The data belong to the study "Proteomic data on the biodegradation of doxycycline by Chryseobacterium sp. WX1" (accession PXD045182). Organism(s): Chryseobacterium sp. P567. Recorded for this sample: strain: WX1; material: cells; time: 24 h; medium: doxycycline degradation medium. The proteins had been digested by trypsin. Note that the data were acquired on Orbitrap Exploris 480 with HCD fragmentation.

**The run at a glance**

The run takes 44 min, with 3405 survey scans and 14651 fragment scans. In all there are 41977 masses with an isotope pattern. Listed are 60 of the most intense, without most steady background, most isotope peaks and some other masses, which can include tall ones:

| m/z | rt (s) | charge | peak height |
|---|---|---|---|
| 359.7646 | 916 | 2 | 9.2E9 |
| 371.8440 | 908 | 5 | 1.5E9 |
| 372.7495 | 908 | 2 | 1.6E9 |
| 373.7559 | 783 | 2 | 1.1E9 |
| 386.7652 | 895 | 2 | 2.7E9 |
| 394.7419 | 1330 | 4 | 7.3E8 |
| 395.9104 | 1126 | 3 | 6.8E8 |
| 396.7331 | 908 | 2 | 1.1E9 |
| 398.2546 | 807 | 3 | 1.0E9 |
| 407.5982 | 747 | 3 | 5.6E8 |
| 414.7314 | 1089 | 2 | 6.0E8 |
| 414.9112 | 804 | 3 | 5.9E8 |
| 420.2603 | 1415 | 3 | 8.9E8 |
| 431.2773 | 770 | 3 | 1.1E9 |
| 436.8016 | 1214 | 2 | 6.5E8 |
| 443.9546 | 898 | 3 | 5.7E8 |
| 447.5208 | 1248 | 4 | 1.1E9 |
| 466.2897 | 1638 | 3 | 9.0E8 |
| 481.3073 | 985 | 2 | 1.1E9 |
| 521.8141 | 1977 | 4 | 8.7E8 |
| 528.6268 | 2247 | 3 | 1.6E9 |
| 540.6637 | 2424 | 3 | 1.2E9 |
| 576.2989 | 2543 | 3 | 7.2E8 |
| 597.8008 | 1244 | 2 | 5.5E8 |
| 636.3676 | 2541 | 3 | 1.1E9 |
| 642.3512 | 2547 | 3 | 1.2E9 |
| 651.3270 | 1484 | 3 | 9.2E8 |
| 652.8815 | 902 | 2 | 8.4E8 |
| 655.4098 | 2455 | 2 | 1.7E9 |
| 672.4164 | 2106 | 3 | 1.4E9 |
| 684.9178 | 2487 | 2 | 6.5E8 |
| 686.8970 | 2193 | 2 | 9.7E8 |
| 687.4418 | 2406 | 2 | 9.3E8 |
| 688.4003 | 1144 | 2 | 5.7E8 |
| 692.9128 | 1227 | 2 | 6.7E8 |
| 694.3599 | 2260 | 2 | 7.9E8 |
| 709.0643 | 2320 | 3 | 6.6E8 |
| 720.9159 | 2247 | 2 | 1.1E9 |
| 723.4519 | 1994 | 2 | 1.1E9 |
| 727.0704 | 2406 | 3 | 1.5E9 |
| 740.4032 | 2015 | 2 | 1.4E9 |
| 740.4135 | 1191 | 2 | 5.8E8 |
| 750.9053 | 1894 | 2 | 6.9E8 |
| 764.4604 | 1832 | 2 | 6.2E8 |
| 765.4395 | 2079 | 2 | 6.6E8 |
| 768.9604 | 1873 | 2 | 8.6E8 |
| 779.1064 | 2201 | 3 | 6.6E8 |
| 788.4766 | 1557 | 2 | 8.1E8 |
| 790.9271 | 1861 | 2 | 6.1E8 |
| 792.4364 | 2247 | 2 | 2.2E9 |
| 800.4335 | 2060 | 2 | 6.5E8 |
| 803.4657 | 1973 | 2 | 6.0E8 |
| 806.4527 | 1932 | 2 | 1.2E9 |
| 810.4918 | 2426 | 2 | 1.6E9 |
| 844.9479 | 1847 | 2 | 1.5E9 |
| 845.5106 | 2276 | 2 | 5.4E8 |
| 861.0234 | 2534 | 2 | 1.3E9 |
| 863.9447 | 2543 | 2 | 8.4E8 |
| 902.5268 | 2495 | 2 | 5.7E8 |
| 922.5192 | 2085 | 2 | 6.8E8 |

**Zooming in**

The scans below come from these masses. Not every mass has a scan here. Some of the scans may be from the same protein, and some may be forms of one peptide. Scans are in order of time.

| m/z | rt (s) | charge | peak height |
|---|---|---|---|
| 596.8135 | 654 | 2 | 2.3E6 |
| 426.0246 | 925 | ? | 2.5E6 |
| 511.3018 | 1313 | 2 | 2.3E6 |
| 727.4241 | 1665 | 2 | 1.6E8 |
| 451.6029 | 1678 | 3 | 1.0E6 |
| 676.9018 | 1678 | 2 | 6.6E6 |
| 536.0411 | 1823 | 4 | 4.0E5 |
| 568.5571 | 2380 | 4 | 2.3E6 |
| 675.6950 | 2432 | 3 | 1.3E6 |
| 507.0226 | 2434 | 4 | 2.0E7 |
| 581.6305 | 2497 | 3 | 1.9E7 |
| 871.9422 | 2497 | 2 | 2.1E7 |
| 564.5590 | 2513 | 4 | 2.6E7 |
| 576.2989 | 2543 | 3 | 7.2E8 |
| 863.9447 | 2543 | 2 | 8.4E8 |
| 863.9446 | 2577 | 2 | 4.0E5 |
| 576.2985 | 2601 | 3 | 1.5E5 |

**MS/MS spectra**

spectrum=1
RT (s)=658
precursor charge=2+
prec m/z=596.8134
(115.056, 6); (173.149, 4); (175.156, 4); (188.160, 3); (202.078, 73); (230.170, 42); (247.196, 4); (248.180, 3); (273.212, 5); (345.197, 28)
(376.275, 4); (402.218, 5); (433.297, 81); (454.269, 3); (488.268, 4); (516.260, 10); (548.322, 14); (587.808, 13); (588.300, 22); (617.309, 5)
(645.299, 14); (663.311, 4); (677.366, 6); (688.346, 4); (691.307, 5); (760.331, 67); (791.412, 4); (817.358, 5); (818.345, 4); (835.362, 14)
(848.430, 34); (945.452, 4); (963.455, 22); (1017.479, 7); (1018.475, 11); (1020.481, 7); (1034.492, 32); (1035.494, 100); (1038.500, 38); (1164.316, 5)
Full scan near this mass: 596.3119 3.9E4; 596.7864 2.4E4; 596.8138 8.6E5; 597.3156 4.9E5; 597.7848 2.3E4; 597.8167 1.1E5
Proposed sequence: [TMT6plex]-DGNEN[Deamidated]GK[TMT6plex] - 0.99
Peaks accounted for: y1 at 376.275, y2 at 433.297, y3 at 548.322, y4 at 677.366, y5 at 791.412, y6 at 848.430, b1 at 345.197, b2 at 402.218, b3 at 516.260, b4 at 645.299, b5 at 760.331, b6 at 817.358, a3 at 488.268, a4 at 617.309, p-H2O++ at 587.808, p-NH3++ at 588.300, cleaved tag at 230.170

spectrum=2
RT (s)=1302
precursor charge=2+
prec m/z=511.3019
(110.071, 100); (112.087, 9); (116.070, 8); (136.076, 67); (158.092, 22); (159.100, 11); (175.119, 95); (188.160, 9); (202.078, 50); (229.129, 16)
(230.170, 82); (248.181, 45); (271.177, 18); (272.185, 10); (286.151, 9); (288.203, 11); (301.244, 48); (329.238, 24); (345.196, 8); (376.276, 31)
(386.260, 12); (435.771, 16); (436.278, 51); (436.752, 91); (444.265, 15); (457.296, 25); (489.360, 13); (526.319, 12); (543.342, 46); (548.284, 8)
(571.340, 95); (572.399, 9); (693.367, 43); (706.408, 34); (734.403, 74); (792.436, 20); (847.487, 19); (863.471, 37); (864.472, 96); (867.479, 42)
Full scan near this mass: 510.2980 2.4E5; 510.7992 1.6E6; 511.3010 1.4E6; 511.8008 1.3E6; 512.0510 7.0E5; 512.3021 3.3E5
Proposed sequence: [TMT6plex]-VGANYLR - 0.99
Peaks accounted for: y1 at 175.119, y2 at 288.203, y6 at 693.367, b1 at 329.238, b2 at 386.260, b3 at 457.296, b4 at 571.340, b5 at 734.403, b6 at 847.487, y1-NH3 at 158.092, y2-NH3 at 271.177, y4-NH3 at 548.284, a1 at 301.244, a4 at 543.342, a5 at 706.408, Imm-R-NH3 at 112.087, Imm-Y at 136.076, cleaved tag at 230.170

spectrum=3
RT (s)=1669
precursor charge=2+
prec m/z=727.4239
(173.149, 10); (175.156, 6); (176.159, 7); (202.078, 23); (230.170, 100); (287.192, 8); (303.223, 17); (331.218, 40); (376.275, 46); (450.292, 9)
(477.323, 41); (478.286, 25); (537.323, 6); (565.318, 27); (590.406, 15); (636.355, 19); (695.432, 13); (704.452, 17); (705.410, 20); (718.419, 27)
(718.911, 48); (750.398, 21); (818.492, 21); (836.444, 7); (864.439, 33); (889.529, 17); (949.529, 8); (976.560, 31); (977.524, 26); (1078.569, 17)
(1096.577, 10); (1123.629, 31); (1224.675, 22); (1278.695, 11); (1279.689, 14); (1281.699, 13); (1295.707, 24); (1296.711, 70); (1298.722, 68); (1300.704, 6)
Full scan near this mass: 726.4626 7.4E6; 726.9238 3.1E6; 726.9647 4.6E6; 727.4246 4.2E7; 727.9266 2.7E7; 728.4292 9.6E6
Proposed sequence: [TMT6plex]-TFSANNLTK[TMT6plex] - 0.99
Peaks accounted for: y1 at 376.275, y2 at 477.323, y3 at 590.406, y4 at 704.452, y5 at 818.492, y6 at 889.529, y7 at 976.560, y8 at 1123.629, b1 at 331.218, b2 at 478.286, b3 at 565.318, b4 at 636.355, b5 at 750.398, b6 at 864.439, b7 at 977.524, b8 at 1078.569, a1 at 303.223, a2 at 450.292, a3 at 537.323, a6 at 836.444, a7 at 949.529, p-H2O++ at 718.419, p-NH3++ at 718.911, cleaved tag at 230.170

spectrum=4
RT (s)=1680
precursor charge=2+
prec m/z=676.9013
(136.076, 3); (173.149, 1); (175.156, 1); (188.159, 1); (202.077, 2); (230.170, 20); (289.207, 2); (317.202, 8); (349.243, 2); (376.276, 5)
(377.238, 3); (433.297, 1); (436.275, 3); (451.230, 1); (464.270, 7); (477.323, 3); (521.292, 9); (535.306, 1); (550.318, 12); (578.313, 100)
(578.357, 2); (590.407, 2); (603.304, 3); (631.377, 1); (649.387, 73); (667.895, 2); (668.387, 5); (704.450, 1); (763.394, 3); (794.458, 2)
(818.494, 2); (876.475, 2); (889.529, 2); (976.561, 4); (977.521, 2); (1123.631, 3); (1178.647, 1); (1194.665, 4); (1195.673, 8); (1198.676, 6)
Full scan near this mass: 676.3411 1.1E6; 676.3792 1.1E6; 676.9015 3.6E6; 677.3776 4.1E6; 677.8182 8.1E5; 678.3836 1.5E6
Compared with scan 3, this peptide measures about 101.05 Da lighter. The peaks in common include scan 3's y1, y2, y3, y4, y5, y6 and y7. Moved by the same mass: scan 3's b2 to 377.238 (b1 here), b3 to 464.270 (b2 here), b4 to 535.306 (b3 here), b6 to 763.394 (b5 here), b7 to 876.475 (b6 here).
Proposed sequence: [TMT6plex]-FSANNLTK[TMT6plex] - 0.99
Peaks accounted for: y1 at 376.276, y2 at 477.323, y3 at 590.407, y4 at 704.450, y5 at 818.494, y6 at 889.529, y7 at 976.561, b1 at 377.238, b2 at 464.270, b3 at 535.306, b5 at 763.394, b6 at 876.475, b7 at 977.521, a1 at 349.243, a2 at 436.275, p-H2O++ at 667.895, p-NH3++ at 668.387, cleaved tag at 230.170

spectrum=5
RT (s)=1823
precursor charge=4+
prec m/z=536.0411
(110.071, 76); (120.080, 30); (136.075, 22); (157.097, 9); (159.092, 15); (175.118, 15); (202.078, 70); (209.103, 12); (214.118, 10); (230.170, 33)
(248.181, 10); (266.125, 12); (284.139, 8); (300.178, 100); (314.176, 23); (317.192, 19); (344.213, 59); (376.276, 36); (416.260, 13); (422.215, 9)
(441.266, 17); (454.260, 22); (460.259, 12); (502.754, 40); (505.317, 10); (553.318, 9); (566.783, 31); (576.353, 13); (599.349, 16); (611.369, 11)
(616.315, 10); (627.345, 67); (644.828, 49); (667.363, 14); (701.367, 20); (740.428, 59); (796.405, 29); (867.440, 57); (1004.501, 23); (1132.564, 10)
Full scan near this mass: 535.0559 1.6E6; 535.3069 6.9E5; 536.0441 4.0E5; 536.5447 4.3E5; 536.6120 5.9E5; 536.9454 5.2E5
Proposed sequence: [TMT6plex]-NPWLIGVGAHAENHVAAR - 0.90
Peaks accounted for: y1 at 175.118, y3 at 317.192, y4 at 416.260, y5 at 553.318, y6 at 667.363, y7 at 796.405, y8 at 867.440, y9 at 1004.501, y9++ at 502.754, y11 at 1132.564, y11++ at 566.783, y12++ at 616.315, y13++ at 644.828, y14++ at 701.367, b1 at 344.213, b2 at 441.266, b3 at 627.345, b4 at 740.428, a3 at 599.349, internal-GV at 157.097, internal-AH at 209.103, internal-GVG at 214.118, internal-GAH at 266.125, internal-PW at 284.139, internal-NHVA at 422.215, Imm-H at 110.071, Imm-W at 159.092, cleaved tag at 230.170

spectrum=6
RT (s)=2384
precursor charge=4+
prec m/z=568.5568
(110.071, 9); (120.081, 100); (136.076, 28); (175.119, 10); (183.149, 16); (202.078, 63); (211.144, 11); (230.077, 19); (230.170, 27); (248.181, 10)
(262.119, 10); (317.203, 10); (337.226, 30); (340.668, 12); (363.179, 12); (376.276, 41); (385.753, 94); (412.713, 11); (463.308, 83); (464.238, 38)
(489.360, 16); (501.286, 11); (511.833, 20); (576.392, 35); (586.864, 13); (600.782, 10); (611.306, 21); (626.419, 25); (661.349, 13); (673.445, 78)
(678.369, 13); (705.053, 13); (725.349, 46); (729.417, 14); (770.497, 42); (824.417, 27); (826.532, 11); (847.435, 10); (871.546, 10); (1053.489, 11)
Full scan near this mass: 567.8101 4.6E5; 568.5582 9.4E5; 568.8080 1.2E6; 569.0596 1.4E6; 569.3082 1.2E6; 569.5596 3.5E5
Proposed sequence: [TMT6plex]-SM[Oxidation]FNVNN[Deamidated]FSITPPLSK[TMT6plex] - 0.55; else [TMT6plex]-SM[Oxidation]FNVN[Deamidated]NFSITPPLSK[TMT6plex] - 0.40
Peaks accounted for (best match): y1 at 376.276, y2 at 463.308, y3 at 576.392, y4 at 673.445, y4++ at 337.226, y5 at 770.497, y5++ at 385.753, y6 at 871.546, b1 at 317.203, b2 at 464.238, b3 at 611.306, b4 at 725.349, b5 at 824.417, b7 at 1053.489, b4-CH4SO at 661.349, internal-PL-CO at 183.149, internal-PL at 211.144, internal-NN[Deamidated] at 230.077, internal-FN at 262.119, Imm-F at 120.081, cleaved tag at 230.170

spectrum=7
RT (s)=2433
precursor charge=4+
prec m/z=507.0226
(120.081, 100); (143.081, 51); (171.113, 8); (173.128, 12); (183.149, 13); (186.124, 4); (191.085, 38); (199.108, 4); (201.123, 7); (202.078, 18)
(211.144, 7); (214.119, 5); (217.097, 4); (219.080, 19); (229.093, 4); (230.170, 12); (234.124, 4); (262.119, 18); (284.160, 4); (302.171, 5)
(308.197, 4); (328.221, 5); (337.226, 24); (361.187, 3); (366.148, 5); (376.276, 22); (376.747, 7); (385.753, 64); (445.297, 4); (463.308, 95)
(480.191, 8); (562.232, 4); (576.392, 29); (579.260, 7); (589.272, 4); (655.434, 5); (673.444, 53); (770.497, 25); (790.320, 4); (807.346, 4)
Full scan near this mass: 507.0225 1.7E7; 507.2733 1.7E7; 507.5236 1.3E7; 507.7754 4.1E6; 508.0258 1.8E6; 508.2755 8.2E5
Proposed sequence: SMFNVNNFSITPPLSK[TMT6plex] - 0.99
Peaks accounted for: y1 at 376.276, y2 at 463.308, y3 at 576.392, y4 at 673.444, y4++ at 337.226, y5 at 770.497, y5++ at 385.753, b2 at 219.080, b3 at 366.148, b4 at 480.191, b5 at 579.260, b7 at 807.346, y2-H2O at 445.297, y4-H2O at 655.434, y4-H2O++ at 328.221, y5-H2O++ at 376.747, b5-NH3 at 562.232, b7-NH3 at 790.320, a2 at 191.085, internal-TP-CO at 171.113, internal-SI-CO at 173.128, internal-PL-CO at 183.149, internal-NV-CO at 186.124, internal-TP at 199.108, internal-SI at 201.123, internal-PL at 211.144, internal-NV at 214.119, internal-NN at 229.093, internal-FN-CO at 234.124, internal-FN at 262.119, internal-SIT-H2O at 284.160, internal-SIT at 302.171, internal-PPL at 308.197, internal-FNV at 361.187, Imm-F at 120.081, cleaved tag at 230.170

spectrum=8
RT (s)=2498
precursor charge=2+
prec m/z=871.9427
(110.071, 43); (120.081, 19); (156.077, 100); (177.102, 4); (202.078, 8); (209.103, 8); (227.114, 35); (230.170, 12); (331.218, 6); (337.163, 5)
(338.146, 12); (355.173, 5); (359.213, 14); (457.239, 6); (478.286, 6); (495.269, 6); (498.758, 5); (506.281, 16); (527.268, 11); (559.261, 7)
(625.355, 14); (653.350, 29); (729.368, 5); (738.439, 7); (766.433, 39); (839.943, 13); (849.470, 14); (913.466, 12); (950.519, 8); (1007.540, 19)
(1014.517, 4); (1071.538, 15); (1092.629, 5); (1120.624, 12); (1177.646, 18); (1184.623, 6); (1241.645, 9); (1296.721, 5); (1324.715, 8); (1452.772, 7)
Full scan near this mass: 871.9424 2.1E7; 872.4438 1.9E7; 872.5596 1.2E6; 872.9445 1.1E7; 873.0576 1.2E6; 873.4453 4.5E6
Proposed sequence: [TMT6plex]-EFFLM[Oxidation]TGLGFQAH - 0.99
Peaks accounted for: y1 at 156.077, y2 at 227.114, y3 at 355.173, y5 at 559.261, y7 at 729.368, b1 at 359.213, b2 at 506.281, b3 at 653.350, b4 at 766.433, b5 at 913.466, b6 at 1014.517, b7 at 1071.538, b8 at 1184.623, b9 at 1241.645, y2-H2O at 209.103, y3-H2O at 337.163, y3-NH3 at 338.146, b5-CH4SO at 849.470, b6-CH4SO at 950.519, b7-CH4SO at 1007.540, b8-CH4SO at 1120.624, b9-CH4SO at 1177.646, b10-CH4SO at 1324.715, b11-CH4SO at 1452.772, a1 at 331.218, a2 at 478.286, a3 at 625.355, a4 at 738.439, p-CH4SO++ at 839.943, Imm-H at 110.071, Imm-F at 120.081, cleaved tag at 230.170

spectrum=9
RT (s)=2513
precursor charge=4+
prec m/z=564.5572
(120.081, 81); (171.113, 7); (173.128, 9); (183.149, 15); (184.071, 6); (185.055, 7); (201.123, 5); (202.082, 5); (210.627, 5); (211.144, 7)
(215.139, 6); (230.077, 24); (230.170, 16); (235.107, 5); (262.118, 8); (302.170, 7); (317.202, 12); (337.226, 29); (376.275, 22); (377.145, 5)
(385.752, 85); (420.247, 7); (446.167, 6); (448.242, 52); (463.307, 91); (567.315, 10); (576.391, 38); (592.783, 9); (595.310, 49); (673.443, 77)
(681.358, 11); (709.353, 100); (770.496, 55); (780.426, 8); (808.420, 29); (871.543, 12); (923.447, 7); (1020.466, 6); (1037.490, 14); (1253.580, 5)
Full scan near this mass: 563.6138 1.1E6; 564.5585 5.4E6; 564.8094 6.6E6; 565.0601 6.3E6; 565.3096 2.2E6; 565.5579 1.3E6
Compared with scan 7, this peptide measures about 230.14 Da heavier. The peaks in common include scan 7's y1, y2, y3, y4, y4++, y5 and y5++. Shifted by that mass: scan 7's b7 to 1037.490.
Proposed sequence: [TMT6plex]-SMFNVN[Deamidated]NFSITPPLSK[TMT6plex] - 0.90; else [TMT6plex]-SMFNVNN[Deamidated]FSITPPLSK[TMT6plex] - 0.10
Peaks accounted for (best match): y1 at 376.275, y2 at 463.307, y3 at 576.391, y4 at 673.443, y4++ at 337.226, y5 at 770.496, y5++ at 385.752, y6 at 871.543, b1 at 317.202, b2 at 448.242, b3 at 595.310, b4 at 709.353, b5 at 808.420, b6 at 923.447, b7 at 1037.490, b7-NH3 at 1020.466, b9-H2O at 1253.580, a2 at 420.247, a3 at 567.315, a4 at 681.358, a5 at 780.426, internal-SI-CO at 173.128, internal-PL-CO at 183.149, internal-SI at 201.123, internal-N[Deamidated]N-CO at 202.082, internal-PL at 211.144, internal-IT at 215.139, internal-N[Deamidated]N at 230.077, internal-FS at 235.107, internal-FN at 262.118, internal-SIT at 302.170, internal-N[Deamidated]NF at 377.145, Imm-F at 120.081, cleaved tag at 230.170

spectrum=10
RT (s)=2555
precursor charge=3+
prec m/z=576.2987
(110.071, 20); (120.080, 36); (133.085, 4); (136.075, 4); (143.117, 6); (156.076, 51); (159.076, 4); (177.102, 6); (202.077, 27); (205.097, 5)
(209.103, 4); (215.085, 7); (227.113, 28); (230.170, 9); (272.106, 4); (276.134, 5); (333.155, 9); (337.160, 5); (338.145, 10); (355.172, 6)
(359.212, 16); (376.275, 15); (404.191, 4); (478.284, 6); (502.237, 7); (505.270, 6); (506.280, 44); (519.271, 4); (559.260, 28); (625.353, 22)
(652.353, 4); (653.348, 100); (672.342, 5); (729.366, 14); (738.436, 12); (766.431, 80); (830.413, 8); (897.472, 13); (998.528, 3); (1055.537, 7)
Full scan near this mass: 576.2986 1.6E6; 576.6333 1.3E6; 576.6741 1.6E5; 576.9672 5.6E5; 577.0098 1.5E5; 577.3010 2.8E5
Compared with scan 8, the neutral mass is about 16.00 Da lighter. Recurring here: that scan's b2, b3, b4, y1, y2, y3, y5 and y7. Shifted by that mass: that scan's b5 to 897.472, b6 to 998.528, b7 to 1055.537.
Proposed sequence: [TMT6plex]-EFFLMTGLGFQAH - 0.99
Peaks accounted for: y1 at 156.076, y2 at 227.113, y3 at 355.172, y4 at 502.237, y5 at 559.260, y6 at 672.342, y7 at 729.366, y8 at 830.413, b1 at 359.212, b2 at 506.280, b3 at 653.348, b4 at 766.431, b5 at 897.472, b6 at 998.528, b7 at 1055.537, y2-H2O at 209.103, y3-H2O at 337.160, y3-NH3 at 338.145, a2 at 478.284, a3 at 625.353, a4 at 738.436, internal-TG at 159.076, internal-GF-CO at 177.102, internal-GF at 205.097, internal-FQ at 276.134, internal-GFQ at 333.155, internal-GFQA at 404.191, Imm-H at 110.071, Imm-F at 120.080, cleaved tag at 230.170

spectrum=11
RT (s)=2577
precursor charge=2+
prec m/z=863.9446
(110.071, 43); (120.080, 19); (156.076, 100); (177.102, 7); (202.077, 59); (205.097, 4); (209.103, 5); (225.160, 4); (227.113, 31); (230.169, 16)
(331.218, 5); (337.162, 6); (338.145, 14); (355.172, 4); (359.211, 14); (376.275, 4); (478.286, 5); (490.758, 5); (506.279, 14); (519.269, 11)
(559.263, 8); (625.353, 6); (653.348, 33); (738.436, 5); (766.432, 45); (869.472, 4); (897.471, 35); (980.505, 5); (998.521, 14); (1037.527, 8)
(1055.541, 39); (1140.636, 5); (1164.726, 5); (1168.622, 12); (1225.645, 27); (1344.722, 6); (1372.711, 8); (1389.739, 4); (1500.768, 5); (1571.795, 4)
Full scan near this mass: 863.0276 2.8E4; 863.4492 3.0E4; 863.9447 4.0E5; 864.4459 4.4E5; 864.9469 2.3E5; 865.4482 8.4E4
The same neutral mass as scan 10, in a different charge state and at about the same time. Recurring here: scan 10's b4, b5, b6, b7, y1, y2, y3 and y5.
Proposed sequence: [TMT6plex]-EFFLMTGLGFQAH - 0.99
Peaks accounted for: y1 at 156.076, y2 at 227.113, y3 at 355.172, y5 at 559.263, b1 at 359.211, b2 at 506.279, b3 at 653.348, b4 at 766.432, b5 at 897.471, b6 at 998.521, b7 at 1055.541, b8 at 1168.622, b9 at 1225.645, b10 at 1372.711, b11 at 1500.768, b12 at 1571.795, y2-H2O at 209.103, y3-H2O at 337.162, y3-NH3 at 338.145, b6-H2O at 980.505, b7-H2O at 1037.527, a1 at 331.218, a2 at 478.286, a3 at 625.353, a4 at 738.436, a5 at 869.472, a8 at 1140.636, a10 at 1344.722, internal-GF-CO at 177.102, internal-GF at 205.097, Imm-H at 110.071, Imm-F at 120.080, cleaved tag at 230.169

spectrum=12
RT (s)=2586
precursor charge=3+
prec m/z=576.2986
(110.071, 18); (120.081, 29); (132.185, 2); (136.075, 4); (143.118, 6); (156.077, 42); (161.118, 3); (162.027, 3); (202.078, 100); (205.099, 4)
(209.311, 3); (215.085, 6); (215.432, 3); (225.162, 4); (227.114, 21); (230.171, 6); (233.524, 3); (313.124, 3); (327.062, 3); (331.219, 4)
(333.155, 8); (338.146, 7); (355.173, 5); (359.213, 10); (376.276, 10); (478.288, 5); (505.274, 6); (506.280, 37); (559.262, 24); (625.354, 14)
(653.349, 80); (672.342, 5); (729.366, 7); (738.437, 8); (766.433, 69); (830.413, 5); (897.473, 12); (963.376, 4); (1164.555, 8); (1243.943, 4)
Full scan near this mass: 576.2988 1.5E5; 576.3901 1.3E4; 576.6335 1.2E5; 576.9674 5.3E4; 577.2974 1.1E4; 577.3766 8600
The same precursor as scan 10. The peaks in common include that scan's b5, y1, y2, y3, y5, y6, y7 and y8.
Proposed sequence: [TMT6plex]-EFFLMTGLGFQAH - 0.99
Peaks accounted for: y1 at 156.077, y2 at 227.114, y3 at 355.173, y5 at 559.262, y6 at 672.342, y7 at 729.366, y8 at 830.413, b1 at 359.213, b2 at 506.280, b3 at 653.349, b4 at 766.433, b5 at 897.473, y3-NH3 at 338.146, a1 at 331.219, a2 at 478.288, a3 at 625.354, a4 at 738.437, internal-GF at 205.099, internal-GFQ at 333.155, Imm-H at 110.071, Imm-F at 120.081, cleaved tag at 230.171

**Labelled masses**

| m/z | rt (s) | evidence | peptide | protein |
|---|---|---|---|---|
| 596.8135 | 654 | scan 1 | [TMT6plex]-DGNEN[Deamidated]GK[TMT6plex] | OmpA family protein (A0A411DNB2) |
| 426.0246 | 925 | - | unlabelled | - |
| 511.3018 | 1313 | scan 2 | [TMT6plex]-VGANYLR | OmpA family protein (A0A411DNB2) |
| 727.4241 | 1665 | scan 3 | [TMT6plex]-TFSANNLTK[TMT6plex] | OmpA family protein (A0A411DNB2) |
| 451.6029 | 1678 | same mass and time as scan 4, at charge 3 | [TMT6plex]-FSANNLTK[TMT6plex] | OmpA family protein (A0A411DNB2) |
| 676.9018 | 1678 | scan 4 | [TMT6plex]-FSANNLTK[TMT6plex] | OmpA family protein (A0A411DNB2) |
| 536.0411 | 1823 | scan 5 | [TMT6plex]-NPWLIGVGAHAENHVAAR | OmpA family protein (A0A411DNB2) |
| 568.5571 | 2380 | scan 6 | [TMT6plex]-SM[Oxidation]FNVNN[Deamidated]FSITPPLSK[TMT6plex] (site uncertain) | OmpA family protein (A0A411DNB2) |
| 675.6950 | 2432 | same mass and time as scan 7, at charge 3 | SMFNVNNFSITPPLSK[TMT6plex] | OmpA family protein (A0A411DNB2) |
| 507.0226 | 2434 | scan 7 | SMFNVNNFSITPPLSK[TMT6plex] | OmpA family protein (A0A411DNB2) |
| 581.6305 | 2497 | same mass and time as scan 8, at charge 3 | [TMT6plex]-EFFLM[Oxidation]TGLGFQAH | OmpA family protein (A0A411DNB2) |
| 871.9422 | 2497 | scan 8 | [TMT6plex]-EFFLM[Oxidation]TGLGFQAH | OmpA family protein (A0A411DNB2) |
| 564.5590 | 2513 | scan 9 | [TMT6plex]-SMFNVN[Deamidated]NFSITPPLSK[TMT6plex] (site uncertain) | OmpA family protein (A0A411DNB2) |
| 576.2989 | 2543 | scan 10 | [TMT6plex]-EFFLMTGLGFQAH | OmpA family protein (A0A411DNB2) |
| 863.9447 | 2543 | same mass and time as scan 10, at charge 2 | [TMT6plex]-EFFLMTGLGFQAH | OmpA family protein (A0A411DNB2) |
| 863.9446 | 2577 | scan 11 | [TMT6plex]-EFFLMTGLGFQAH | OmpA family protein (A0A411DNB2) |
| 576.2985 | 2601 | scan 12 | [TMT6plex]-EFFLMTGLGFQAH | OmpA family protein (A0A411DNB2) |

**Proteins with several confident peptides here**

- Scans 1, 2, 3, 4, 5, 6, 7, 8, 9, 10, 11 and 12: 7 peptides of OmpA family protein (EU348_11990, A0A411DNB2, Chryseobacterium indologenes). These scans cover residues 26-43, 49-73, 105-117, 135-141 and 169-175 of its 503 residues.